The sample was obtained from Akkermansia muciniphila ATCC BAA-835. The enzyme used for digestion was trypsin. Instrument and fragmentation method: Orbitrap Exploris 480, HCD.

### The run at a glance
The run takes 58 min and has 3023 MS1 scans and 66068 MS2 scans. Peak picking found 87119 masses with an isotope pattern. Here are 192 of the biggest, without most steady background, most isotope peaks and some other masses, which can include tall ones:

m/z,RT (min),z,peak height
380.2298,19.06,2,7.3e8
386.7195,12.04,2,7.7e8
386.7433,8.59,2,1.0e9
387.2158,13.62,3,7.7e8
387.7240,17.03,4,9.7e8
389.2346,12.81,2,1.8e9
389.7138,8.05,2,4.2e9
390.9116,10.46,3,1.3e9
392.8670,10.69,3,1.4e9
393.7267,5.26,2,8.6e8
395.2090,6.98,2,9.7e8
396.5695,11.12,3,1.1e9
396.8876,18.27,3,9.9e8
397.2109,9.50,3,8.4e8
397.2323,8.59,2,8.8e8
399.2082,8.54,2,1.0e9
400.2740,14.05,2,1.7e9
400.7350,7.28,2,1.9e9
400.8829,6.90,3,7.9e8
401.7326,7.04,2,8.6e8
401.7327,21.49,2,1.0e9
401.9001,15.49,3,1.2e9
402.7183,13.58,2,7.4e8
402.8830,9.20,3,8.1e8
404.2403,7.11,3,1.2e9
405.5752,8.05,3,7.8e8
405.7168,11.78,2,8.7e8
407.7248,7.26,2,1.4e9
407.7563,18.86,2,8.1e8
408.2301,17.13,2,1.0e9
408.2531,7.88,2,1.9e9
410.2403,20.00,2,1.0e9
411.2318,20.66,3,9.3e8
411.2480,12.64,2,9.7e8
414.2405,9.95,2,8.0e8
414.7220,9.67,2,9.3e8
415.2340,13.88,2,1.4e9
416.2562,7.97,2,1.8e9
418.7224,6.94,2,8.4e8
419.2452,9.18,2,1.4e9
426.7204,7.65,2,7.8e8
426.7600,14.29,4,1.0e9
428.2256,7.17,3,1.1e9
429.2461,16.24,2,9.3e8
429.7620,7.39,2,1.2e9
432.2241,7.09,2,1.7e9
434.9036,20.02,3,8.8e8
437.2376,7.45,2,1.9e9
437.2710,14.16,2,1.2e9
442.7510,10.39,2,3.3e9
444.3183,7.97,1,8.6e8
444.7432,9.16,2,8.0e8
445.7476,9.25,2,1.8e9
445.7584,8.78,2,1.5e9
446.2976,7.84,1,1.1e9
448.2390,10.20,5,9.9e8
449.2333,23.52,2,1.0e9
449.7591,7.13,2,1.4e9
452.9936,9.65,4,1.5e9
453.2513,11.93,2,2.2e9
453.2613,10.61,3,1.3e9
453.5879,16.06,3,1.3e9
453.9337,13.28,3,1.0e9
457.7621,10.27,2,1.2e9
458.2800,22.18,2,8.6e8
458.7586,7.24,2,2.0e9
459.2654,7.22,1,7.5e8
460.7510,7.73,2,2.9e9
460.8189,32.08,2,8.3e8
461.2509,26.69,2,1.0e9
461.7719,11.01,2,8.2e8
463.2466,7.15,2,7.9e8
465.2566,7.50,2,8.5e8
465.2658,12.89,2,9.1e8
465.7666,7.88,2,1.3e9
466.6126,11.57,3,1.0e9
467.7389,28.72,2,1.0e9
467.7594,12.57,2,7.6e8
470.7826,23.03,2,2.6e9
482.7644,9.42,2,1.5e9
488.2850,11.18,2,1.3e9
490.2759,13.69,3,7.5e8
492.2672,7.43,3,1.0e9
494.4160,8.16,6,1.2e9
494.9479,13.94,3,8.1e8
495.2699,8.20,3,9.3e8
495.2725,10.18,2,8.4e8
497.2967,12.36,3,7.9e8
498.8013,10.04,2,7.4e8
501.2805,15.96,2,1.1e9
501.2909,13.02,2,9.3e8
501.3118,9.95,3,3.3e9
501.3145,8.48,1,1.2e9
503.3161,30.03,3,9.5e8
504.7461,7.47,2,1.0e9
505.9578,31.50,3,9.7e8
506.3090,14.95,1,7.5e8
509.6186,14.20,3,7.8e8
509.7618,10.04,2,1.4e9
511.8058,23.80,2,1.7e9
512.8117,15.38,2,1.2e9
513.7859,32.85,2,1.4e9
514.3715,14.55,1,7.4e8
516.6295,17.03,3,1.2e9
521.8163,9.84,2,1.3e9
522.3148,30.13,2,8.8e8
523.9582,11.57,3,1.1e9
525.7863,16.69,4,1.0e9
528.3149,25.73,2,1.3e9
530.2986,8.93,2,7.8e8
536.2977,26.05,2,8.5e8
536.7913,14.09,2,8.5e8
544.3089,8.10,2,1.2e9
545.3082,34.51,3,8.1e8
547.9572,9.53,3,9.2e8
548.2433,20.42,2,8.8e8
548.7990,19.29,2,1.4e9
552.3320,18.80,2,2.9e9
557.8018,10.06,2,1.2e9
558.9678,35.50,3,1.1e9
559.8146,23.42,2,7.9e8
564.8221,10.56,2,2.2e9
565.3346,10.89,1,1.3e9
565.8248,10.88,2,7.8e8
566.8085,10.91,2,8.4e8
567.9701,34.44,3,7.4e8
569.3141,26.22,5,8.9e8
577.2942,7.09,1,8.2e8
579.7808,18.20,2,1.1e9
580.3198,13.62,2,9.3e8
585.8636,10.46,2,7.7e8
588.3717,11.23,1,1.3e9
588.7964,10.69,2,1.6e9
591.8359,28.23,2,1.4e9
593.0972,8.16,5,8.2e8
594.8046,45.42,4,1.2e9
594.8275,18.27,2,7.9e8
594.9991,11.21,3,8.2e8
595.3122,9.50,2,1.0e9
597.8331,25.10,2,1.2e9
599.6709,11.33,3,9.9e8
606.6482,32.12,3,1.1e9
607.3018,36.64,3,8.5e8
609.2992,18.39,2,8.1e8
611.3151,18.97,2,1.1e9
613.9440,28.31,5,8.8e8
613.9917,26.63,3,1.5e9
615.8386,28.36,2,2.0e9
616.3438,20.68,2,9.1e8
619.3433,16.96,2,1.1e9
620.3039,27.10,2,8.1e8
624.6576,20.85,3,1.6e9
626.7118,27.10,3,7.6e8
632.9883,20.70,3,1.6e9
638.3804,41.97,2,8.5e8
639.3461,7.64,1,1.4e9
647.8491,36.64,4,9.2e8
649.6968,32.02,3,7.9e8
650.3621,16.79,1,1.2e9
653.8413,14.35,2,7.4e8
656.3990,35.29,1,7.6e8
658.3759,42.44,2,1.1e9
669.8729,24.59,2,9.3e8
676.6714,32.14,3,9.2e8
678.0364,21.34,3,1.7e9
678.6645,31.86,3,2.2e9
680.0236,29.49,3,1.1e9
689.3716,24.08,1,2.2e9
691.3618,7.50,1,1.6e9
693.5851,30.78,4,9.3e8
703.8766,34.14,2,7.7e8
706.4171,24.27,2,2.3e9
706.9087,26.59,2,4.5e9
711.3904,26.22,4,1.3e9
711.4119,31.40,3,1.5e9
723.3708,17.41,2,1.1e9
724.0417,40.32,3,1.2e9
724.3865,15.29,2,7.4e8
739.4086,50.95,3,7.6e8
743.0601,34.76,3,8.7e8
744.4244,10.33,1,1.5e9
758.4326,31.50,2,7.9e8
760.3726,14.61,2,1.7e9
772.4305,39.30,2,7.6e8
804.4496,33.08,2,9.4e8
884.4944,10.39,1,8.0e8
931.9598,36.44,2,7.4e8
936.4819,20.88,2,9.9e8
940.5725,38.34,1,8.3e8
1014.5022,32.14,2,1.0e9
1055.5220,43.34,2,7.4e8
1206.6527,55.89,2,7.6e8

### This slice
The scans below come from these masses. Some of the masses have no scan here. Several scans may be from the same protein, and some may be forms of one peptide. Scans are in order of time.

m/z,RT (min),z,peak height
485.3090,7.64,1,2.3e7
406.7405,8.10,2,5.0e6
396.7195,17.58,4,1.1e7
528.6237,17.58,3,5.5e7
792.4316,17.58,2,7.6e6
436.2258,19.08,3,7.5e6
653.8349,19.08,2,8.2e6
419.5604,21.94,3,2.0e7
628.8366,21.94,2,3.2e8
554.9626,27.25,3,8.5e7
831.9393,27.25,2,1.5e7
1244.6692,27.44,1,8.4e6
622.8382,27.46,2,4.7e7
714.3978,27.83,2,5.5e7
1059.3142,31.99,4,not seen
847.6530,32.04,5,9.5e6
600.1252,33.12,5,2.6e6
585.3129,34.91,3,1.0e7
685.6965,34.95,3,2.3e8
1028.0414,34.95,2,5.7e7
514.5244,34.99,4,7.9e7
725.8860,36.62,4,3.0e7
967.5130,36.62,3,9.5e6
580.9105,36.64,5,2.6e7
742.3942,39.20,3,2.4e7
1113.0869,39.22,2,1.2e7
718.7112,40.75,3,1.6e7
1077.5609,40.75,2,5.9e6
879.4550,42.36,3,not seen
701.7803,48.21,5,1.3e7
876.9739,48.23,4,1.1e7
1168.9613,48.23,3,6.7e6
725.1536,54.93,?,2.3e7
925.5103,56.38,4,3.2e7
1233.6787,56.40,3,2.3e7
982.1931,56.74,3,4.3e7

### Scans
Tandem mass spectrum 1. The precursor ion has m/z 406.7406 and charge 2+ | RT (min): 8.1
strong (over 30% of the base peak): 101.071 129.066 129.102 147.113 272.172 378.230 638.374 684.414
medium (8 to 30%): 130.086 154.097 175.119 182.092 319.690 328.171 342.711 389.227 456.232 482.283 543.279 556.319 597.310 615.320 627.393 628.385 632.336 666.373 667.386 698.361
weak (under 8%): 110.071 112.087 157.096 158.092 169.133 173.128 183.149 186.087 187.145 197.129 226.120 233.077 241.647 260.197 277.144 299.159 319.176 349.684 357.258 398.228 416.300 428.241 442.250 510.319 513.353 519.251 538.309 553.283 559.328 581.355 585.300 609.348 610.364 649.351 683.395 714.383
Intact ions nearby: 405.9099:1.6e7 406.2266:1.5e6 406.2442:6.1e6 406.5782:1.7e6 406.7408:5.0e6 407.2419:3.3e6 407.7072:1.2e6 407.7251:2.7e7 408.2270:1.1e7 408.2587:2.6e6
Sequences that fit:
1. AGGNKPIR, 0.45
Peaks accounted for:
y6: 684.414
a2: 101.071
b2: 129.066
y6-NH3: 667.386
y6++: 342.711
y5: 627.393
y1: 175.119
y4: 513.353
y5-NH3: 610.364
prec-NH3++: 398.228
b3: 186.087
a3: 158.092
immonium R-NH3: 112.087

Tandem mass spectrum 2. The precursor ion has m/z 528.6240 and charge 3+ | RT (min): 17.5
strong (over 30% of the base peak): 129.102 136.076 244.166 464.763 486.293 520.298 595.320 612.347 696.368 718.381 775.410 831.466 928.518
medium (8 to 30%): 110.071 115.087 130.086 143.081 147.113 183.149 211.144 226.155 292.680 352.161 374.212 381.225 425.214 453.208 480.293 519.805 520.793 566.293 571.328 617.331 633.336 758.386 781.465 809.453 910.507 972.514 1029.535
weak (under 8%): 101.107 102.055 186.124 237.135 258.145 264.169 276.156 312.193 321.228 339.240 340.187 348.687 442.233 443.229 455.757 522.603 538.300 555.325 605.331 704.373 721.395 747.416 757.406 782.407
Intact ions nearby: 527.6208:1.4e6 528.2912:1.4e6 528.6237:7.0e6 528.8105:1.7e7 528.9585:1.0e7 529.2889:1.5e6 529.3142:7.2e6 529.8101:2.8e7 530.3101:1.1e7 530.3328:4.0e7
Sequences that fit:
1. AAGKNIGYLTDVHPK, 0.99
Peaks accounted for:
y6: 696.368
immonium Y: 136.076
y1-H2O: 129.102
b8: 775.410
b7: 612.347
y5: 595.320
y2: 244.166
y7: 809.453
int. TDVH: 453.208
immonium H: 110.071
y4: 480.293
a2: 115.087
y1: 147.113
b2: 143.081
b5-NH3: 425.214
y9: 1029.535
y3: 381.225
int. DVH: 352.161
y1-NH3: 130.086
y8: 972.514
b8-NH3: 758.386
int. GK: 186.124
immonium K: 101.107
y6++: 348.687
b6: 555.325
y13++: 721.395
b8-H2O: 757.406
a8: 747.416
b6-NH3: 538.300
int. VH: 237.135
Likely interfering peptide: KPITMPLEK/2 at m/z 528.81, with b2 226.155, y2 276.156, b3 339.240, y4 486.293, b5 571.328, y5 617.331, y6 718.381, b7 781.465, y7 831.466, b8 910.507, y8 928.518

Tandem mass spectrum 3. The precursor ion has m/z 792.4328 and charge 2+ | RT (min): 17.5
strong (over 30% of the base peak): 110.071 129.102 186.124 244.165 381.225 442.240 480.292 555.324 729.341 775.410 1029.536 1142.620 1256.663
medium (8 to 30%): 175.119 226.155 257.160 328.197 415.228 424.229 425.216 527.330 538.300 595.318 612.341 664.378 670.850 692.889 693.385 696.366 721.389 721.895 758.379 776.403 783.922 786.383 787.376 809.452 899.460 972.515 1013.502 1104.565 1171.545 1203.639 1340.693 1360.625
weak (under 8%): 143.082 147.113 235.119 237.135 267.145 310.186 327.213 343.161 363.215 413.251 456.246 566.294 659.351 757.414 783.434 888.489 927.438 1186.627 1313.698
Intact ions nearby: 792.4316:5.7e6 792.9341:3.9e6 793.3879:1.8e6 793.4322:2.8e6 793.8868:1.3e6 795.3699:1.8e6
The same neutral mass as scan 2, in a different charge state and at about the same time. Recurring here: that scan's y3, y4, y5, y6, y7, y8, y9 and y13++.
Sequences that fit:
1. AAGKNIGYLTDVHPK, 0.99
Peaks accounted for:
y9: 1029.536
y2: 244.165
int. GK: 186.124
y1-H2O: 129.102
y11: 1256.663
b5: 442.240
b6: 555.324
b8: 775.410
y4: 480.292
y10: 1142.620
y3: 381.225
immonium H: 110.071
b13: 1340.693
prec-NH3++: 783.922
y7: 809.452
b5-NH3: 425.216
b4: 328.197
y6: 696.366
y8: 972.515
y13++ iso1: 721.895
y2-H2O: 226.155
a6: 527.330
b8-NH3: 758.379
b5-H2O: 424.229
b11: 1104.565
y13++: 721.389
b12: 1203.639
b6-NH3: 538.300
y5: 595.318
y12++ iso1: 693.385
b7: 612.341
int. AGK: 257.160
y12++: 692.889
b13++: 670.850
b4-H2O: 310.186
y1: 147.113
int. VH: 237.135
y3-H2O: 363.215
int. GKNI: 413.251
int. HP: 235.119
b2: 143.082
b9: 888.489

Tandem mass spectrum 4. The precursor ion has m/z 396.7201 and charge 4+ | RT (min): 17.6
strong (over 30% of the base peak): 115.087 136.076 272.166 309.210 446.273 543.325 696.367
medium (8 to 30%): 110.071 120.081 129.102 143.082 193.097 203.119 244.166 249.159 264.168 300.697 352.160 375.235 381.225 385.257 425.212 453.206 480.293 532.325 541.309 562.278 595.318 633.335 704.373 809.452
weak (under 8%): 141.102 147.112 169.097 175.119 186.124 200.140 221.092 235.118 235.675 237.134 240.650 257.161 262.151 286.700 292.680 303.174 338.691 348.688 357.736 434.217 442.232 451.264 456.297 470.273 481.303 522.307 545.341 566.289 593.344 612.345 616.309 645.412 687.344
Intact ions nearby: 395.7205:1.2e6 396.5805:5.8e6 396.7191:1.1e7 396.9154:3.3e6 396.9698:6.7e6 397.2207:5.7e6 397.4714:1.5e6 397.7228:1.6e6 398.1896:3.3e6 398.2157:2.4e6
The same neutral mass as scan 3, in a different charge state and at about the same time. Shared peaks include scan 3's b7, y1, y2, y3, y4, y5, y6 and y7.
Sequences that fit:
1. AAGKNIGYLTDVHPK, 0.99
Peaks accounted for:
y6: 696.367
immonium Y: 136.076
a2: 115.087
y5: 595.318
y2: 244.166
immonium H: 110.071
int. TDVH: 453.206
y1-H2O: 129.102
y4: 480.293
b2: 143.082
y7: 809.452
y3: 381.225
int. DVH: 352.160
b5-NH3: 425.212
y6++: 348.688
b7: 612.345
int. AGK: 257.161
y1: 147.112
y4++: 240.650
Likely interfering peptide: KKQLFPAISR/3 at m/z 396.58, with y1 175.119, y2 262.151, y3 375.235, b3 385.257, y4 446.273, y5 543.325, b5 645.412

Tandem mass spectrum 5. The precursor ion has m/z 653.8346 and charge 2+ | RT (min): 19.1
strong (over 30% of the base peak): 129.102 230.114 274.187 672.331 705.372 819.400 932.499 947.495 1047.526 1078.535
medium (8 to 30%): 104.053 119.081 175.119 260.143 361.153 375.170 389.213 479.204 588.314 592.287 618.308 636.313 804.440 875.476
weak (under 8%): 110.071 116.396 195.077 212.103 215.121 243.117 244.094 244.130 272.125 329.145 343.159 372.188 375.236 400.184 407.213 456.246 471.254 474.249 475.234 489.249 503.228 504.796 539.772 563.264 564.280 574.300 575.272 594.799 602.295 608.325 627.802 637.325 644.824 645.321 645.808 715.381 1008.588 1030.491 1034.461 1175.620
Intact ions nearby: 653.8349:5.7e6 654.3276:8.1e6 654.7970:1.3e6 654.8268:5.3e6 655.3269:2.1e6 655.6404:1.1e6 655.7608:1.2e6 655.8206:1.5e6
Sequences that fit:
1. MKDGAVLINCSR, 0.99
Peaks accounted for:
y10: 1047.526
y9: 932.499
y6: 705.372
y7: 804.440
b2: 260.143
y11++: 588.314
y5: 592.287
y1: 175.119
y4: 479.204
b3: 375.170
y8: 875.476
immonium M: 104.053
b6: 602.295
prec-NH3++: 645.321
b5: 503.228
y11: 1175.620
prec-H2O++: 644.824
b7: 715.381
int. DGAV: 343.159
int. DGA: 244.094
int. KDGA: 372.188
y10-NH3: 1030.491
b2-NH3: 243.117
a6: 574.300
a5: 475.234
Likely interfering peptide: TQMKFPADDVR/2 at m/z 654.33, with b2 230.114, y2 274.187, b3 361.153, y3 389.213, b4 489.249, b5 636.313, y6 672.331, y7 819.400, y8 947.495, b9 1034.461, y9 1078.535

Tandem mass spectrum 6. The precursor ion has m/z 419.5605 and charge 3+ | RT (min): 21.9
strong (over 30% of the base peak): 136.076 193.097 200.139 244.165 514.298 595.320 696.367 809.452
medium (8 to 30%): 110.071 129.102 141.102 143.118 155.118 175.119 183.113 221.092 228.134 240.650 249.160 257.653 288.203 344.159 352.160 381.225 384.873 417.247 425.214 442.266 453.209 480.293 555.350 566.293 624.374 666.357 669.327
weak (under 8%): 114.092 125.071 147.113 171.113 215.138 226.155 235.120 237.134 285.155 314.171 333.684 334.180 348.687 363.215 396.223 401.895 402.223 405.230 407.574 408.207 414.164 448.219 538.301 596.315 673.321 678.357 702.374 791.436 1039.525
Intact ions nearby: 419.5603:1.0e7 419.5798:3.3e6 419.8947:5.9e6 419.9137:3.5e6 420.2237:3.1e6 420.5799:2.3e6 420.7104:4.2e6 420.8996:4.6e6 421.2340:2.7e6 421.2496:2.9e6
Relative to scan 2, this peptide measures about 327.19 Da lighter. Recurring here: scan 2's y1, y2, y3, y4, y5, y6, y6++ and y7. Shifted by that mass: scan 2's b6 to 228.134 (b2 here), b7 to 285.155 (b3 here), b8 to 448.219 (b4 here).
Sequences that fit:
1. NIGYLTDVHPK, 0.99
Peaks accounted for:
a2: 200.139
y6: 696.367
int. GY-CO: 193.097
immonium Y: 136.076
y2: 244.165
y7: 809.452
y5: 595.320
int. TDVH: 453.209
int. GY: 221.092
immonium H: 110.071
y4: 480.293
b2: 228.134
y3: 381.225
y1-H2O: 129.102
int. DVH: 352.160
y4++: 240.650
int. IG-CO: 143.118
int. VH: 237.134
y6++: 348.687
b3: 285.155
y7++: 405.230
y7-H2O: 791.436
y1: 147.113
int. LT: 215.138
int. HP: 235.120
y2-H2O: 226.155
y7-H2O++: 396.223
y6-H2O: 678.357
y3-H2O: 363.215
b4: 448.219
int. IG: 171.113
Likely interfering peptide: KLEALSTPELR/3 at m/z 419.58, with y1 175.119, y2 288.203, y3 417.247, b4 442.266, y4 514.298, b5 555.350, y6 702.374

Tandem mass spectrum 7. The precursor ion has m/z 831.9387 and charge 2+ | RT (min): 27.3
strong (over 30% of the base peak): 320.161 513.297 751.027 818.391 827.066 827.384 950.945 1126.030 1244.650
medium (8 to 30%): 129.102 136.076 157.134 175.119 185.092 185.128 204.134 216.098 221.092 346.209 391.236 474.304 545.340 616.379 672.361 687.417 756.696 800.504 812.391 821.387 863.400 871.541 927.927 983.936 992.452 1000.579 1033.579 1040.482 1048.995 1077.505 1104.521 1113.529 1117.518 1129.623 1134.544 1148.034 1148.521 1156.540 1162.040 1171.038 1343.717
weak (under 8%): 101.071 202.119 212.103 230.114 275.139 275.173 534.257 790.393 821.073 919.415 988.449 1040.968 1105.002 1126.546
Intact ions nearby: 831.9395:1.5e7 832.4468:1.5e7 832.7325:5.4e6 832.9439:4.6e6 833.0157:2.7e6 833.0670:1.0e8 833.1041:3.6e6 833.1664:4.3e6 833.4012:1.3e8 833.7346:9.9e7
Sequences that fit:
1. YGVVDEEALAAAKAAGK, 0.99
Peaks accounted for:
b3: 320.161
y13: 1244.650
y8: 687.417
b2: 221.092
y10: 871.541
y7: 616.379
y9: 800.504
y11: 1000.579
y14++: 672.361
y12: 1129.623
y14: 1343.717
y6: 545.340
y4: 346.209
y1-H2O: 129.102
y5: 474.304
immonium Y: 136.076
y2: 204.134
y3: 275.173
b5: 534.257

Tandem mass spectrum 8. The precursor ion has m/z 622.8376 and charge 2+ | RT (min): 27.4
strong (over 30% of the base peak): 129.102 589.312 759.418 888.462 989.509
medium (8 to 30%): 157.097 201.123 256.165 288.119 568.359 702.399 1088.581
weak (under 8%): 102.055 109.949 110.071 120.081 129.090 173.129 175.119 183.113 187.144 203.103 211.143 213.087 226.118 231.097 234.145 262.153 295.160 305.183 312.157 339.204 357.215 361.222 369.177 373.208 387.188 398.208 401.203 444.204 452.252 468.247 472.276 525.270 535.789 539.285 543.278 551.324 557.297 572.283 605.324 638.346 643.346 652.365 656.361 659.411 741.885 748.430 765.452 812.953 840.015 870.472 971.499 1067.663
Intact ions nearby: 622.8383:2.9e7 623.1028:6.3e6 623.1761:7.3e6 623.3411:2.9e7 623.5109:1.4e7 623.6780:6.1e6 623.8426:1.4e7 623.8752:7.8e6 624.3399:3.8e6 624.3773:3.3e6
Sequences that fit:
1. GVVTEGIPMVSR, 0.99
Peaks accounted for:
y5: 589.312
y7: 759.418
y9: 989.509
a2: 129.102
y8: 888.462
b2: 157.097
b3: 256.165
y10: 1088.581
int. TEG: 288.119
y6: 702.399
int. VT: 201.123
int. TE: 231.097
int. IP: 211.143
y5-NH3: 572.283
b4-H2O: 339.204
int. VT-H2O: 183.113
int. VTEG: 387.188
int. VT-CO: 173.129
b4: 357.215
y2: 262.153
int. TEGI: 401.203
y1: 175.119
b6: 543.278
immonium E: 102.055
b7-H2O: 638.346
b6-H2O: 525.270
int. TE-CO: 203.103
b5-H2O: 468.247
y10-H2O++: 535.789
y3: 361.222
b7: 656.361
y9-H2O: 971.499
int. TE-H2O: 213.087

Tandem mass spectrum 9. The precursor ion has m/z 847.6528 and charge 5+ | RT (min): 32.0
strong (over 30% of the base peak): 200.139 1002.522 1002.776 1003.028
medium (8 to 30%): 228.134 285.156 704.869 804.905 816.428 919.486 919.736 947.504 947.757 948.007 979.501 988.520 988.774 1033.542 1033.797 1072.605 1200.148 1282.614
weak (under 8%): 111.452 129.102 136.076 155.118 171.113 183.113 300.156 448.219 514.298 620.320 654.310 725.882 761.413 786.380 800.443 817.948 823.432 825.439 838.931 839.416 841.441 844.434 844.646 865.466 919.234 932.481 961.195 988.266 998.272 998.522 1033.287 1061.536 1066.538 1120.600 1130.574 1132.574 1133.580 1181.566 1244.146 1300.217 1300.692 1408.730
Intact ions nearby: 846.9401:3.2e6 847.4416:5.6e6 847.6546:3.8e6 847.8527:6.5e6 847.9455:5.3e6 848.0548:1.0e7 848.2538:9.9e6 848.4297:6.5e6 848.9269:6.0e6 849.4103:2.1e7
Relative to scan 6, this peptide measures about 2977.57 Da heavier. Recurring here: scan 6's b2, b3 and b4.
Sequences that fit:
1. NIGYLTDVHPKDAPGEKPSAPIADLILPHLGANTREANTK, 0.90
Peaks accounted for:
a2: 200.139
b2: 228.134
y13++: 704.869
y23++: 1200.148
y20++: 1072.605
b3: 285.156
int. IAD: 300.156
y13: 1408.730
y10: 1061.536
y23+++: 800.443
y14++: 761.413
y1-H2O: 129.102
b4: 448.219
y28+++: 961.195
immonium Y: 136.076
b24++: 1244.146
y15++: 817.948

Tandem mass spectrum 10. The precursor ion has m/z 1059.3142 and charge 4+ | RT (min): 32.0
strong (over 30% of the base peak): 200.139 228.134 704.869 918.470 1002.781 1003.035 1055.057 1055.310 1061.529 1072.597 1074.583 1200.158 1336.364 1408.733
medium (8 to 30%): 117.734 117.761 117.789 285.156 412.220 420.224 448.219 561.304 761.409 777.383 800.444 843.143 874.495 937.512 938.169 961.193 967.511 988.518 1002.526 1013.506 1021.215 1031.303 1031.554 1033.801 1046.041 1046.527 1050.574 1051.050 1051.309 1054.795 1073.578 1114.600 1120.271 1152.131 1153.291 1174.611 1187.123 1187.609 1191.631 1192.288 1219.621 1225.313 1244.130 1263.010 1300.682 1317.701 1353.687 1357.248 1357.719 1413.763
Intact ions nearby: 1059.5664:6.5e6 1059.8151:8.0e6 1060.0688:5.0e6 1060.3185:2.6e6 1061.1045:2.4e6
The same neutral mass as scan 9, in a different charge state and at about the same time. The peaks in common include scan 9's y10, y13, y13++, y14++, y20++, y23++, y23+++ and y28+++.
Sequences that fit:
1. NIGYLTDVHPKDAPGEKPSAPIADLILPHLGANTREANTK, 0.99
Peaks accounted for:
y23++: 1200.158
y13++: 704.869
a2: 200.139
b17++: 918.470
y20++: 1072.597
y13: 1408.733
b2: 228.134
prec-NH3++++ iso1: 1055.310
y31+++: 1074.583
y38++++ iso1: 1002.781
y38++++ iso2: 1003.035
prec-NH3++++: 1055.057
y38+++: 1336.364
y10: 1061.529
y35+++: 1225.313
b3: 285.156
y28+++: 961.193
b9: 1013.506
b25++: 1300.682
b4: 448.219
y36+++: 1263.010
y16++: 874.495
y32+++: 1120.271
y34+++: 1191.631
y14++: 761.409
y38++++: 1002.526
b27++: 1413.763
b24++: 1244.130
b20++: 1046.041
prec-H2O++++: 1054.795
y26++: 1357.248
y33+++: 1153.291
y27+++: 937.512
b12: 1353.687
y11: 1174.611
y24+++: 843.143
int. PKDA: 412.220
a4: 420.224
b7: 777.383
y23+++: 800.444
b5: 561.304

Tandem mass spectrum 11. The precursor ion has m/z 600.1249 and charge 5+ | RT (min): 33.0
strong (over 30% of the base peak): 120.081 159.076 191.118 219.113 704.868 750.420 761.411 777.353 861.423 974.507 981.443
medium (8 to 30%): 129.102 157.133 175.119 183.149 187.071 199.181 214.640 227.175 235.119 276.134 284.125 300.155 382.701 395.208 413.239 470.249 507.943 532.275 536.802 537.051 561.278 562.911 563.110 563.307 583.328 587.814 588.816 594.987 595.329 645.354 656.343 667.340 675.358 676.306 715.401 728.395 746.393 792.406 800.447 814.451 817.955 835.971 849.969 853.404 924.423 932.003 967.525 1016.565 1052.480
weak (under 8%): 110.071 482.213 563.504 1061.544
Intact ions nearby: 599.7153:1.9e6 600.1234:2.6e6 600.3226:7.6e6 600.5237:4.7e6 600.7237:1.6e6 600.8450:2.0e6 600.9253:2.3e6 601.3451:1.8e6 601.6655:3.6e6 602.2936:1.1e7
Relative to scan 9, this peptide measures about 1237.64 Da lighter. Recurring here: that scan's y10, y13++, y14++, y15++ and y23+++.
Sequences that fit:
1. DAPGEKPSAPIADLILPHLGANTREANTK, 0.90
Peaks accounted for:
y13++: 704.868
y14++: 761.411
a2: 159.076
y27^5 iso1: 563.110
y13+++: 470.249
y1-H2O: 129.102
y18+++: 645.354
b11++: 532.275
y12++: 656.343
y15++: 817.955
y27^5: 562.911
int. IADL: 413.239
y27^5 iso2: 563.307
int. IAD: 300.155
b2: 187.071
y18++: 967.525
b9: 853.404
y23+++: 800.447
y14+++: 507.943
y17++: 932.003
y11++: 587.814
y20+++: 715.401
y16+++: 583.328
b3: 284.125
y27^5 iso3: 563.504
immonium H: 110.071
y10: 1061.544
Likely interfering peptide: FAGFTDAWER/2 at m/z 600.28, with y1 175.119, b2 219.113, b3 276.134, y4 561.278, y5 676.306, y6 777.353, y7 924.423, y8 981.443, y9 1052.480

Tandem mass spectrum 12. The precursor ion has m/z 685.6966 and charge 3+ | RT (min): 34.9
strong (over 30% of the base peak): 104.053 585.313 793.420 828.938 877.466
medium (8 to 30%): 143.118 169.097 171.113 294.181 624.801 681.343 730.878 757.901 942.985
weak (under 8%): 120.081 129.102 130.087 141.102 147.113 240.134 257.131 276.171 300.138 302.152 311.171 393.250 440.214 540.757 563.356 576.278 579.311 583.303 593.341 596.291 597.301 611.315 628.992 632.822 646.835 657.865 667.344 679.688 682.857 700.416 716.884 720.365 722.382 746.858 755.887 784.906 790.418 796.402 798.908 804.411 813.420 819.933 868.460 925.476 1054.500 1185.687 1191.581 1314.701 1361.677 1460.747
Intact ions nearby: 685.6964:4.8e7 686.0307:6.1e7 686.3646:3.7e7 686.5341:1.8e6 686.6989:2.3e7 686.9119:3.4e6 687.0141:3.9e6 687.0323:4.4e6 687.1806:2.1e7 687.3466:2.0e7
Sequences that fit:
1. GLMPAAAEESLREHGIVFK, 0.99
Peaks accounted for:
y16++: 877.466
y16+++: 585.313
immonium M: 104.053
y15++: 828.938
y14++: 793.420
a2: 143.118
b2: 171.113
y13++: 757.901
y17++: 942.985
y2: 294.181
int. PA: 169.097
int. PA-CO: 141.102
y3: 393.250
y16-H2O++: 868.460
y1-H2O: 129.102
y12++: 722.382
y17+++: 628.992
int. PAA: 240.134
y1: 147.113
y5: 563.356
y11++: 657.865
b3: 302.152
int. PAAA: 311.171
y6: 700.416
prec-H2O+++: 679.688
y10++: 593.341
int. MPA: 300.138
y2-H2O: 276.171
int. PAAAE: 440.214
immonium F: 120.081
b14++: 746.858
y15-H2O++: 819.933
y1-NH3: 130.087
y14-NH3++: 784.906

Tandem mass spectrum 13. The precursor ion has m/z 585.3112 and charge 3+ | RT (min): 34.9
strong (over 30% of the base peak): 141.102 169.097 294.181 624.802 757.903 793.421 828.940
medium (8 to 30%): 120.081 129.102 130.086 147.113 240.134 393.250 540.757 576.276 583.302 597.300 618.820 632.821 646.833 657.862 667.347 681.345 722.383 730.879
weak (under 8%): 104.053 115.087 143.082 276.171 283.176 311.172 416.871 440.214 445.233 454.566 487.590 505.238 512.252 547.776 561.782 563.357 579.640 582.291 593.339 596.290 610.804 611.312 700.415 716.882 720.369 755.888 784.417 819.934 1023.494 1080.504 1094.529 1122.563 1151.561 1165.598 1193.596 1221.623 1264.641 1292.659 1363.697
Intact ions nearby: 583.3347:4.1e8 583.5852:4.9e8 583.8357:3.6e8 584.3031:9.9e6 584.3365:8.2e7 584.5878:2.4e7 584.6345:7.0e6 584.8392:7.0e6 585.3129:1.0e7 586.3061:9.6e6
Against scan 12, the neutral mass is about 301.16 Da lighter. The peaks in common include scan 12's y5, y6, y10++, y11++, y12++, y13++, y14++ and y15++. Shifted by that mass, divided by the ion's charge: scan 12's b14++ to 596.290 (b11++ here).
Sequences that fit:
1. PAAAEESLREHGIVFK, 0.99
Peaks accounted for:
y14++: 793.421
y15++: 828.940
a2: 141.102
b2: 169.097
b12++: 624.802
y2: 294.181
y13++: 757.903
y1-H2O: 129.102
y1: 147.113
b13++: 681.345
b3: 240.134
y12++: 722.383
y3: 393.250
immonium F: 120.081
y1-NH3: 130.086
b14++: 730.879
y11++: 657.862
y5: 563.357
y10++: 593.339
y14-H2O++: 784.417
y2-H2O: 276.171
y15-H2O++: 819.934
b4: 311.172
b11++: 596.290
int. AA: 143.082
y6: 700.415
int. AA-CO: 115.087
prec-NH3+++: 579.640
b5: 440.214
a4: 283.176

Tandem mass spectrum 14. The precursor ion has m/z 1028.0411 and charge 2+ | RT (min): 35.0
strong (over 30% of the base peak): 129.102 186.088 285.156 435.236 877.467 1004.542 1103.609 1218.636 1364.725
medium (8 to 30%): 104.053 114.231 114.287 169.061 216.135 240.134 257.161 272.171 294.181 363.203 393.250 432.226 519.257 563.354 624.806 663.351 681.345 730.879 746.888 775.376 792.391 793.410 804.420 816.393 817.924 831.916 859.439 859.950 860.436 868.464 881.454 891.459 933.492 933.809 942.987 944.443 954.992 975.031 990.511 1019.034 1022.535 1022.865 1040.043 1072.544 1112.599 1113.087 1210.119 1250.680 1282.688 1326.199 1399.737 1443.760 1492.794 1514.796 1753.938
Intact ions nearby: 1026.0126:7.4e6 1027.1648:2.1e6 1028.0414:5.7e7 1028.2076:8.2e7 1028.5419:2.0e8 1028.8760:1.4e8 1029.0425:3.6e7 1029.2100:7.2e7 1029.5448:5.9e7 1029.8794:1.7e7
Same neutral mass as scan 12, at another charge and at about the same time. Recurring here: that scan's y2, y3, y5, y14++, y16++ and y17++.
Sequences that fit:
1. GLMPAAAEESLREHGIVFK, 0.99
Peaks accounted for:
y16++: 877.467
y1-H2O: 129.102
b17++: 881.454
b16++: 831.916
y17++: 942.987
prec-H2O++: 1019.034
immonium M: 104.053
b18++: 954.992
b15++: 775.376
y16: 1753.938
y3: 393.250
y5: 563.354
y18-H2O++: 990.511
y13: 1514.796
int. PAA: 240.134
y2: 294.181
y16-H2O++: 868.464
y12: 1443.760
y14++: 793.410
Likely interfering peptide: ANVFSKPDFQKEAQKNFVLVELDYPR/3 at m/z 1028.21, with b2 186.088, y2 272.171, b3 285.156, b4 432.226, y3 435.236, b5 519.257, y5 663.351, y6 792.391, y7 891.459, y8 1004.542, y9 1103.609, y10 1250.680, y11 1364.725

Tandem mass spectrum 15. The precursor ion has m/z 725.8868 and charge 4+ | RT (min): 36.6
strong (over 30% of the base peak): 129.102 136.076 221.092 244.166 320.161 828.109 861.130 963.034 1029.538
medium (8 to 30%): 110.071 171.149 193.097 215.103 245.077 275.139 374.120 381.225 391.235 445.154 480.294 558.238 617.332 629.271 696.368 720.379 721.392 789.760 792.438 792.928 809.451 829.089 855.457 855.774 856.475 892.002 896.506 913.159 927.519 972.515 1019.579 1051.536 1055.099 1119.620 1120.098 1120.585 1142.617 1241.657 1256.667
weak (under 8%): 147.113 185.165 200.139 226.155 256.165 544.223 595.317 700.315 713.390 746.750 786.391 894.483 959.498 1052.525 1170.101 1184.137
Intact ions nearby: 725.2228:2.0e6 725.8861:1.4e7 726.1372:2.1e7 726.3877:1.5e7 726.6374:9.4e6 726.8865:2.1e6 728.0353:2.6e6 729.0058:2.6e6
Compared with scan 4, the neutral mass is about 1316.67 Da heavier. Recurring here: that scan's y1, y2, y3, y4, y5, y6 and y7.
Sequences that fit:
1. YGVVDEEALAAAKAAGKNIGYLTDVHPK, 0.99
Peaks accounted for:
immonium Y: 136.076
b2: 221.092
b3: 320.161
y9: 1029.538
y2: 244.166
y24+++: 828.109
y19++: 963.034
y1-H2O: 129.102
y25+++: 861.130
y18++: 927.519
y6: 696.368
y4: 480.294
y20++: 1019.579
int. DEEA: 445.154
y7: 809.451
y21++: 1055.099
immonium H: 110.071
y8: 972.515
int. DEE: 374.120
y24++: 1241.657
y17++: 892.002
y10: 1142.617
y16++: 856.475
a2: 193.097
y22++: 1119.620
int. DE: 245.077
y3: 381.225
y27+++: 913.159
y11: 1256.667
y23+++: 789.760
y15++: 792.438
int. VD: 215.103
y13++: 721.392
int. GVV: 256.165
y5: 595.317
y23++: 1184.137
y1: 147.113
y2-H2O: 226.155
int. AK: 200.139
y22+++: 746.750

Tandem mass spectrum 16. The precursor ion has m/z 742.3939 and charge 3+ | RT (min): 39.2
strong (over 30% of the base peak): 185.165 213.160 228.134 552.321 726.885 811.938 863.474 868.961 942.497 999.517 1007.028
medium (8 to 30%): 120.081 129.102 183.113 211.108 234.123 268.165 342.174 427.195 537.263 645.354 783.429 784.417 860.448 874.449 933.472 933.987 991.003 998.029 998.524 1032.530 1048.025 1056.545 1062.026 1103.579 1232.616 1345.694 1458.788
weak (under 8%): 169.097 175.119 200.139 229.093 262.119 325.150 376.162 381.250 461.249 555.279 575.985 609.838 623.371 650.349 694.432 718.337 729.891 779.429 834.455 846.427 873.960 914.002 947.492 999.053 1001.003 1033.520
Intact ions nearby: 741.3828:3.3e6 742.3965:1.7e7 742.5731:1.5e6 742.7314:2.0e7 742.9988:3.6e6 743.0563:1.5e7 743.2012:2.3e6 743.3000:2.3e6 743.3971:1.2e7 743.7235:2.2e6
Sequences that fit:
1. LNNFNGLYADLRGTTLC[Propionamide]LR, 0.70
Peaks accounted for:
y15++: 868.961
y9++: 552.321
y14++: 811.938
y16++: 942.497
y17++: 999.517
y12++: 726.885
b2: 228.134
y18++: 1056.545
y11++: 645.354
b3: 342.174
y13++: 783.429
y15-NH3++: 860.448
immonium F: 120.081
y17-NH3++: 991.003
b2-NH3: 211.108
y18-NH3++: 1048.025
y16-NH3++: 933.987
int. NF-CO: 234.123
y1: 175.119
a2: 200.139
int. NN: 229.093
y10++: 609.838
b3-NH3: 325.150
y7: 834.455
int. NNF: 376.162
int. NF: 262.119

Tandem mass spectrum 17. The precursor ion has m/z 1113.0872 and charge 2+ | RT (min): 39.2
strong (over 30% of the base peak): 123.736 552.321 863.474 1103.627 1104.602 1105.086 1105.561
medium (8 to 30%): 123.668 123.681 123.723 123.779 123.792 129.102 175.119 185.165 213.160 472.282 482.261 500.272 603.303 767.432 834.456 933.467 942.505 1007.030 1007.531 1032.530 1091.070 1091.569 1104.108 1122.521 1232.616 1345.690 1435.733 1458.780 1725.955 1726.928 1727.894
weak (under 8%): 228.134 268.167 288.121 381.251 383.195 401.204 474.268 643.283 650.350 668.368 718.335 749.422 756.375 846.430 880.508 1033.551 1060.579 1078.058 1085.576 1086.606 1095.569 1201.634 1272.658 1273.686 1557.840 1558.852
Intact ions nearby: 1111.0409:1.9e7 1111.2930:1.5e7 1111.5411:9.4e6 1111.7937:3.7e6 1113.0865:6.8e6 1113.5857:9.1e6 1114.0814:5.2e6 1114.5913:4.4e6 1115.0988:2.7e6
Sequences that fit:
1. LNNFNGLYADLRGTTLC[Propionamide]LR, 0.35
Peaks accounted for:
y9++: 552.321
y9: 1103.627
y1: 175.119
b10: 1122.521
y7: 834.456
y16++: 942.505
y12-NH3: 1435.733
y9-NH3: 1086.606
y11-NH3: 1272.658
b2: 228.134
b6-NH3: 643.283
y10-NH3: 1201.634
b7-NH3: 756.375

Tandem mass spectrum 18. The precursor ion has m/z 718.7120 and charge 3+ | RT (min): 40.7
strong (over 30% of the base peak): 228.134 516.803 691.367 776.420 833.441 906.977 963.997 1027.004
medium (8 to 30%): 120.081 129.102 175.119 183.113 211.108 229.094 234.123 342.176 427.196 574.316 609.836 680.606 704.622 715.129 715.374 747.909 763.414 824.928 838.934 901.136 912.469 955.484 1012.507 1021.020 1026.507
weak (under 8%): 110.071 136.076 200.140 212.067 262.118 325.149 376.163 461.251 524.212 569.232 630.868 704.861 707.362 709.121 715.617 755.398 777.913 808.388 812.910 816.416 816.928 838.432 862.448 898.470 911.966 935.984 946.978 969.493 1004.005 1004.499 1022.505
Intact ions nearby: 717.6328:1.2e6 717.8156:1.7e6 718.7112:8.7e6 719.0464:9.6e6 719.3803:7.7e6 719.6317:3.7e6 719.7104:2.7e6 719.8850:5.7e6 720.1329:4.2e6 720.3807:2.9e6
Sequences that fit:
1. LNNFNGLYADLRGTTLCLR, 0.99
Peaks accounted for:
y15++: 833.441
y9++: 516.803
y14++: 776.420
y17++: 963.997
y16++: 906.977
y12++: 691.367
b2: 228.134
y18++: 1021.020
b3: 342.176
y1: 175.119
y13++: 747.909
immonium F: 120.081
y11++: 609.836
y15-NH3++: 824.928
y17-NH3++: 955.484
b2-NH3: 211.108
y18-NH3++: 1012.507
int. NF-CO: 234.123
int. NN: 229.094
y7: 763.414
y10++: 574.316
b3-NH3: 325.149
immonium Y: 136.076
a2: 200.140
int. NNF: 376.163
int. NF: 262.118
y16-NH3++: 898.470

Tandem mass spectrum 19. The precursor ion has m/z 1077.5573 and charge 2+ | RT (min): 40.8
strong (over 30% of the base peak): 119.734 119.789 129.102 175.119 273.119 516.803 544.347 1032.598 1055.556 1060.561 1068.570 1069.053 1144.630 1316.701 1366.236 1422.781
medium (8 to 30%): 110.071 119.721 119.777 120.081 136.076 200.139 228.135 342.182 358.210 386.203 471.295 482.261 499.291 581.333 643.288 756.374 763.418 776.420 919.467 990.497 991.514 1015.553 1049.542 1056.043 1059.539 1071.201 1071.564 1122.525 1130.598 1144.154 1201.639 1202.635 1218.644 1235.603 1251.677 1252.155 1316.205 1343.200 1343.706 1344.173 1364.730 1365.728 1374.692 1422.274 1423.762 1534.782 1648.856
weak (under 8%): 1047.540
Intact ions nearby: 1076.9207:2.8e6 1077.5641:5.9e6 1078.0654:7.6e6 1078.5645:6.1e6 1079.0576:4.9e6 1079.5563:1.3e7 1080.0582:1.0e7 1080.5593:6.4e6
Same neutral mass as scan 18, in a different charge state and at about the same time. Recurring here: that scan's b2, b3, y1, y7, y9++ and y14++.
Sequences that fit:
1. LNNFNGLYADLRGTTLCLR, 0.90
Peaks accounted for:
prec-NH3++: 1069.053
y9: 1032.598
y9++: 516.803
prec-H2O++: 1068.570
y1: 175.119
y11-NH3 iso1: 1202.635
b10: 1122.525
y11-NH3: 1201.639
y7: 763.418
y9-NH3: 1015.553
y10-NH3: 1130.598
immonium F: 120.081
b2: 228.135
y14-NH3: 1534.782
y11: 1218.644
b6-NH3: 643.288
immonium Y: 136.076
b3: 342.182
b11: 1235.603
b12-NH3: 1374.692
b18++: 990.497
b7-NH3: 756.374
y15-NH3: 1648.856
y14++: 776.420
a2: 200.139
Likely interfering peptide: TGNILVEVDPKYFRPAEVEQLLGDPTKAK/3 at m/z 1076.58, with b3 273.119, b4 386.203, b5 499.291, y5 544.347

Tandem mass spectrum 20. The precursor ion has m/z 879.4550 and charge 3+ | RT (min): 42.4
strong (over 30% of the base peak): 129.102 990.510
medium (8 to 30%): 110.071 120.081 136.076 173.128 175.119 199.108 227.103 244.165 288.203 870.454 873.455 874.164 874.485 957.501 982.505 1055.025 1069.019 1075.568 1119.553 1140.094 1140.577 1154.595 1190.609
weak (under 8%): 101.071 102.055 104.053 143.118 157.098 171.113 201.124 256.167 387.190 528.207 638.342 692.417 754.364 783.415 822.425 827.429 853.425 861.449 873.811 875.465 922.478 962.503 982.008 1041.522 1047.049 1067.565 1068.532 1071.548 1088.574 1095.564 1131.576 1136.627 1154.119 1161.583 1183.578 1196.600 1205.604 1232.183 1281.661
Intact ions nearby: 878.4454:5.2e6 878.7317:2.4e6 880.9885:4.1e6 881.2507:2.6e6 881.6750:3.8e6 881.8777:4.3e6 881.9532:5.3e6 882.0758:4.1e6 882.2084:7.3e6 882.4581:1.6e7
Sequences that fit:
1. GVVTEGIPMVSRLNNFNGLYADLR as its M+1 isotope, 0.90
Peaks accounted for:
y17++: 990.510
a2: 129.102
y2: 288.203
y19++: 1075.568
y21++: 1190.609
immonium F: 120.081
y1: 175.119
immonium Y: 136.076
y20++: 1140.094
int. VT-CO: 173.128
y17-NH3++ iso1: 982.505
prec-NH3+++: 873.455
int. GI-CO: 143.118
int. VT: 201.124
y20-NH3++: 1131.576
b3: 256.167
y18++: 1047.049
b2: 157.098
y17-NH3++: 982.008
int. VTEG: 387.190
immonium E: 102.055
int. GI: 171.113
immonium M: 104.053
y13++: 783.415

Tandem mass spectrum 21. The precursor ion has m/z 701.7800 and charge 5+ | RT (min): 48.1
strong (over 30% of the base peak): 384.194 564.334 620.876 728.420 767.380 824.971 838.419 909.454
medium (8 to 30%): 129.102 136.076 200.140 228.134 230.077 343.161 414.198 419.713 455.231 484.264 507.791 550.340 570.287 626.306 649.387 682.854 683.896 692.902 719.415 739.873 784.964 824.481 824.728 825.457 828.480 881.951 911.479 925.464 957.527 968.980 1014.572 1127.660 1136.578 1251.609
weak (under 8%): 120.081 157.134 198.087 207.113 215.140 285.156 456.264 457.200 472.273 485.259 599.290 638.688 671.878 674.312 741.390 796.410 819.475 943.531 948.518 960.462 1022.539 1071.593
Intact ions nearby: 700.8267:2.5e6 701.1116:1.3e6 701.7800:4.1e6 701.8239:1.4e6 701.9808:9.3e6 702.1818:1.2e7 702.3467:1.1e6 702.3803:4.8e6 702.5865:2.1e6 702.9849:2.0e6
Sequences that fit:
1. YKDRPGIIALIGSALSSNGINIDNIAAPADHATR, 0.99
Peaks accounted for:
y7: 767.380
y9: 909.454
b10++: 564.334
y8: 838.419
b14++: 728.420
y7++: 384.194
b11++: 620.876
y14++: 739.873
b19++: 957.527
b9++: 507.791
b14-H2O++: 719.415
b13-H2O++: 683.896
b13++: 692.902
b15++: 784.964
b12++: 649.387
y4: 484.264
y12++: 626.306
int. IN-CO: 200.140
y12: 1251.609
b9: 1014.572
b10: 1127.660
y9++: 455.231
int. NID: 343.161
y8++: 419.713
int. IN: 228.134
y19++: 968.980
immonium Y: 136.076
y18++: 925.464
int. DNIA: 414.198
int. DN: 230.077
b16++: 828.480
y17++: 881.951
y13++: 682.854
y11: 1136.578
y10: 1022.539
y19-NH3++: 960.462
y5: 599.290
b8++: 472.273
b19-H2O++: 948.518
b16-H2O++: 819.475
b8: 943.531
int. NGI: 285.156
b19+++: 638.688
y15++: 796.410

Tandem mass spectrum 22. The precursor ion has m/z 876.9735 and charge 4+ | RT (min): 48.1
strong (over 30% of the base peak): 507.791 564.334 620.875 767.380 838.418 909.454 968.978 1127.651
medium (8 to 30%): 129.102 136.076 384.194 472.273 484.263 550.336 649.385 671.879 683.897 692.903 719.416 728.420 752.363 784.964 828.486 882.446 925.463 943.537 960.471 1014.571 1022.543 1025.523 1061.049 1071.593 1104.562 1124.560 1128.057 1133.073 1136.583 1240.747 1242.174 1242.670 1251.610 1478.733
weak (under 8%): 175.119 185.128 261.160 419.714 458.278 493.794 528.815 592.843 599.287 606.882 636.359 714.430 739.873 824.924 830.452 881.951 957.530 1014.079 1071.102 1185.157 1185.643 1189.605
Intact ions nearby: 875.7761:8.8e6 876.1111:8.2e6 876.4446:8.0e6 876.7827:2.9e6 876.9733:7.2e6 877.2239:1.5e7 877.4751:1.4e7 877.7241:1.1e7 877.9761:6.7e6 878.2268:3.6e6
Same neutral mass as scan 21, in a different charge state and at about the same time. Recurring here: that scan's y9, y10, y11, y12, y14++, y17++, y18++ and y19++.
Sequences that fit:
1. YKDRPGIIALIGSALSSNGINIDNIAAPADHATR, 0.99
Peaks accounted for:
y7: 767.380
b10++: 564.334
y9: 909.454
y8: 838.418
b9++: 507.791
b11++: 620.875
y19++: 968.978
b10: 1127.651
y23++: 1133.073
b14++: 728.420
b9: 1014.571
y20++: 1025.523
y4: 484.263
y12: 1251.610
b14-H2O++: 719.416
y7++: 384.194
y18++: 925.463
b24++ iso1: 1242.670
b15++: 784.964
b12++: 649.385
y11: 1136.583
b13++: 692.903
y23-NH3++: 1124.560
immonium Y: 136.076
y14: 1478.733
y22++: 1104.562
y17++ iso1: 882.446
b24++: 1242.174
b8++: 472.273
y19-NH3++: 960.471
y10: 1022.543
b16++: 828.486
b13-H2O++: 683.897
b11: 1240.747
b8: 943.537
y21++: 1061.049
y16++: 824.924
b19++: 957.530
y24++: 1189.605
y14++: 739.873
y17++: 881.951
b7: 830.452
b20++: 1014.079
b21++: 1071.102
y5: 599.287
y8++: 419.714
y1: 175.119
int. IA: 185.128
b23++: 1185.157

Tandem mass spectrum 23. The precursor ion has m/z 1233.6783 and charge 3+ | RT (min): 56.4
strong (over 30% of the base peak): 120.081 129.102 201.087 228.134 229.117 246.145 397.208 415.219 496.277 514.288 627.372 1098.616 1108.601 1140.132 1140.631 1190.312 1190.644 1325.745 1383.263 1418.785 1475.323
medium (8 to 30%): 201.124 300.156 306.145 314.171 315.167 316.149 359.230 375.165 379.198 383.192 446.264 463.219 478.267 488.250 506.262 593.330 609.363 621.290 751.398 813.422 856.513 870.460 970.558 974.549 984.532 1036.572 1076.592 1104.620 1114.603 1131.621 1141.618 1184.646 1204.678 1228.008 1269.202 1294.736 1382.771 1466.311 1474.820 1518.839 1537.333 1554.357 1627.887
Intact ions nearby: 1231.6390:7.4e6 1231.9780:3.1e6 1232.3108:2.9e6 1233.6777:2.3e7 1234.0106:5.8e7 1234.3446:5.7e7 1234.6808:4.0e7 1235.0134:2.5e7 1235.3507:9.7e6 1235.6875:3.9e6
Sequences that fit:
1. EALTVIKTNQPVSDELLDKIAKEIDAISAFSLNL, 0.99
Peaks accounted for:
b5-H2O: 496.277
b27++ iso1: 1475.323
b21++ iso1: 1140.631
y2: 246.145
b10: 1098.616
b5: 514.288
b4-H2O: 397.208
b6: 627.372
b4: 415.219
b2: 201.087
b21++: 1140.132
immonium F: 120.081
y2-H2O: 228.134
y2-NH3: 229.117
b20++: 1104.620
b6-H2O: 609.363
b27++: 1474.820
y5: 593.330
y7: 751.398
b3: 314.171
b8: 856.513
y3: 359.230
b15++: 813.422
prec-NH3+++: 1228.008
int. SLN: 315.167
int. SAF: 306.145
int. TV: 201.124
b21-NH3++: 1131.621
b9: 970.558
int. IDA: 300.156
y4: 446.264
b27-NH3++: 1466.311
b12: 1294.736

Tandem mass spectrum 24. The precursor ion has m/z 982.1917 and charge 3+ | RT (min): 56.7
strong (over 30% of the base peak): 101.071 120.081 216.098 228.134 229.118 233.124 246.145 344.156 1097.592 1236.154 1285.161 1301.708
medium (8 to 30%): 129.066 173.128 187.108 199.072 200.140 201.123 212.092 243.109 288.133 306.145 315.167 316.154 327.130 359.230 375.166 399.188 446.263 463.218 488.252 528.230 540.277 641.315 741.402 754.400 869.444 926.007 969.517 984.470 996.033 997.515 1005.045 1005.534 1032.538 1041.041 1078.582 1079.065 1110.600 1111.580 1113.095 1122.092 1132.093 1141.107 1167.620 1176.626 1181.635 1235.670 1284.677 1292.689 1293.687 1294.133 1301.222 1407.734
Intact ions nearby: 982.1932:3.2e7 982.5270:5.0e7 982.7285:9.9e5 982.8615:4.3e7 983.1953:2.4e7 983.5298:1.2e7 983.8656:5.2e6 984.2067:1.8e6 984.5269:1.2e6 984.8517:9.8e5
Compared with scan 23, the neutral mass is about 754.46 Da lighter. Recurring here: scan 23's y2, y3 and y4. Shifted by that mass, divided by the ion's charge: scan 23's b9 to 216.098 (b2 here), b10 to 344.156 (b3 here), b12 to 540.277 (b5 here), b27++ to 1097.592 (b20++ here).
Sequences that fit:
1. TNQPVSDELLDKIAKEIDAISAFSLNL, 0.99
Peaks accounted for:
b3: 344.156
b2: 216.098
y2: 246.145
immonium Q: 101.071
immonium F: 120.081
y2-NH3: 229.118
b24-NH3++: 1285.161
b20++: 1097.592
y2-H2O: 228.134
b3-NH3: 327.130
b24-H2O++: 1284.677
b18++: 1005.534
y24++: 1301.222
b24++: 1293.687
y12: 1292.689
b22++: 1176.626
b5: 540.277
int. IS: 201.123
int. AK: 200.140
int. NQ: 243.109
y3: 359.230
int. PVSDEL: 641.315
b2-NH3: 199.072
int. IS-CO: 173.128
int. PVSD: 399.188
int. VS: 187.108
b14-NH3++: 754.400
int. SLN: 315.167
b21++: 1141.107
int. SAF: 306.145
b19++: 1041.041
b9: 984.470
y4: 446.263
int. PVSDE: 528.230
b21-H2O++: 1132.093
b22-H2O++: 1167.620
y10-H2O: 1032.538

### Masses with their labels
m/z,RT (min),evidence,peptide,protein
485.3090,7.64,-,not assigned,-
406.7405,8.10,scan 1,AGGNKPIR (only a guess),"D-3-phosphoglycerate dehydrogenase (B2UQ07), if the peptide is right"
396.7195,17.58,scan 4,AAGKNIGYLTDVHPK,D-3-phosphoglycerate dehydrogenase (B2UQ07)
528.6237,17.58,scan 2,AAGKNIGYLTDVHPK,D-3-phosphoglycerate dehydrogenase (B2UQ07)
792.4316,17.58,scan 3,AAGKNIGYLTDVHPK,D-3-phosphoglycerate dehydrogenase (B2UQ07)
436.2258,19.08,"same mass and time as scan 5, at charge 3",MKDGAVLINCSR,D-3-phosphoglycerate dehydrogenase (B2UQ07)
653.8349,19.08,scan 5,MKDGAVLINCSR,D-3-phosphoglycerate dehydrogenase (B2UQ07)
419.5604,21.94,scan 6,NIGYLTDVHPK,D-3-phosphoglycerate dehydrogenase (B2UQ07)
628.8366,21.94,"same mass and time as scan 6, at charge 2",NIGYLTDVHPK,D-3-phosphoglycerate dehydrogenase (B2UQ07)
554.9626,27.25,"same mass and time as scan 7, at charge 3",YGVVDEEALAAAKAAGK,D-3-phosphoglycerate dehydrogenase (B2UQ07)
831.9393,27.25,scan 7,YGVVDEEALAAAKAAGK,D-3-phosphoglycerate dehydrogenase (B2UQ07)
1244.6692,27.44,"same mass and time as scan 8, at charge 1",GVVTEGIPMVSR,D-3-phosphoglycerate dehydrogenase (B2UQ07)
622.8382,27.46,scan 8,GVVTEGIPMVSR,D-3-phosphoglycerate dehydrogenase (B2UQ07)
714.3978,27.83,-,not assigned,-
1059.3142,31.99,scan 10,NIGYLTDVHPKDAPGEKPSAPIADLILPHLGANTREANTK,D-3-phosphoglycerate dehydrogenase (B2UQ07)
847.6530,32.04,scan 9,NIGYLTDVHPKDAPGEKPSAPIADLILPHLGANTREANTK,D-3-phosphoglycerate dehydrogenase (B2UQ07)
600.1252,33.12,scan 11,DAPGEKPSAPIADLILPHLGANTREANTK,D-3-phosphoglycerate dehydrogenase (B2UQ07)
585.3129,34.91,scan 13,PAAAEESLREHGIVFK,D-3-phosphoglycerate dehydrogenase (B2UQ07)
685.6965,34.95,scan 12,GLMPAAAEESLREHGIVFK,D-3-phosphoglycerate dehydrogenase (B2UQ07)
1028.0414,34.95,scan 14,GLMPAAAEESLREHGIVFK,D-3-phosphoglycerate dehydrogenase (B2UQ07)
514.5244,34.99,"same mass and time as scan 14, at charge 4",GLMPAAAEESLREHGIVFK,D-3-phosphoglycerate dehydrogenase (B2UQ07)
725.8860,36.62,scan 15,YGVVDEEALAAAKAAGKNIGYLTDVHPK,D-3-phosphoglycerate dehydrogenase (B2UQ07)
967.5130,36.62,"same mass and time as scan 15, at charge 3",YGVVDEEALAAAKAAGKNIGYLTDVHPK,D-3-phosphoglycerate dehydrogenase (B2UQ07)
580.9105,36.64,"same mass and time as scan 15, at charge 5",YGVVDEEALAAAKAAGKNIGYLTDVHPK,D-3-phosphoglycerate dehydrogenase (B2UQ07)
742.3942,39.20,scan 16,LNNFNGLYADLRGTTLC[Propionamide]LR (uncertain),"D-3-phosphoglycerate dehydrogenase (B2UQ07), if the peptide is right"
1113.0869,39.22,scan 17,LNNFNGLYADLRGTTLC[Propionamide]LR (only a guess),"D-3-phosphoglycerate dehydrogenase (B2UQ07), if the peptide is right"
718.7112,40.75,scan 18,LNNFNGLYADLRGTTLCLR,D-3-phosphoglycerate dehydrogenase (B2UQ07)
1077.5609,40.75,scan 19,LNNFNGLYADLRGTTLCLR,D-3-phosphoglycerate dehydrogenase (B2UQ07)
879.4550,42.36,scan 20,GVVTEGIPMVSRLNNFNGLYADLR as its M+1 isotope,D-3-phosphoglycerate dehydrogenase (B2UQ07)
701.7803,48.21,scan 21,YKDRPGIIALIGSALSSNGINIDNIAAPADHATR,D-3-phosphoglycerate dehydrogenase (B2UQ07)
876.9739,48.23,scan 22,YKDRPGIIALIGSALSSNGINIDNIAAPADHATR,D-3-phosphoglycerate dehydrogenase (B2UQ07)
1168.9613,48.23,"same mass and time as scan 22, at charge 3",YKDRPGIIALIGSALSSNGINIDNIAAPADHATR,D-3-phosphoglycerate dehydrogenase (B2UQ07)
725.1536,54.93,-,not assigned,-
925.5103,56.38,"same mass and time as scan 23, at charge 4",EALTVIKTNQPVSDELLDKIAKEIDAISAFSLNL,D-3-phosphoglycerate dehydrogenase (B2UQ07)
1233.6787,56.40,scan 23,EALTVIKTNQPVSDELLDKIAKEIDAISAFSLNL,D-3-phosphoglycerate dehydrogenase (B2UQ07)
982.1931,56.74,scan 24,TNQPVSDELLDKIAKEIDAISAFSLNL,D-3-phosphoglycerate dehydrogenase (B2UQ07)

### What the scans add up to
- Scans 2, 3, 4, 5, 6, 7, 8, 9, 10, 11, 12, 13, 14, 15, 18, 19, 20, 21, 22, 23 and 24: 15 peptides of D-3-phosphoglycerate dehydrogenase (Amuc_0705, B2UQ07). These scans cover residues 219-287, 374-392 and 425-523 of its 523 residues. Scans 1, 16 and 17 may belong here too.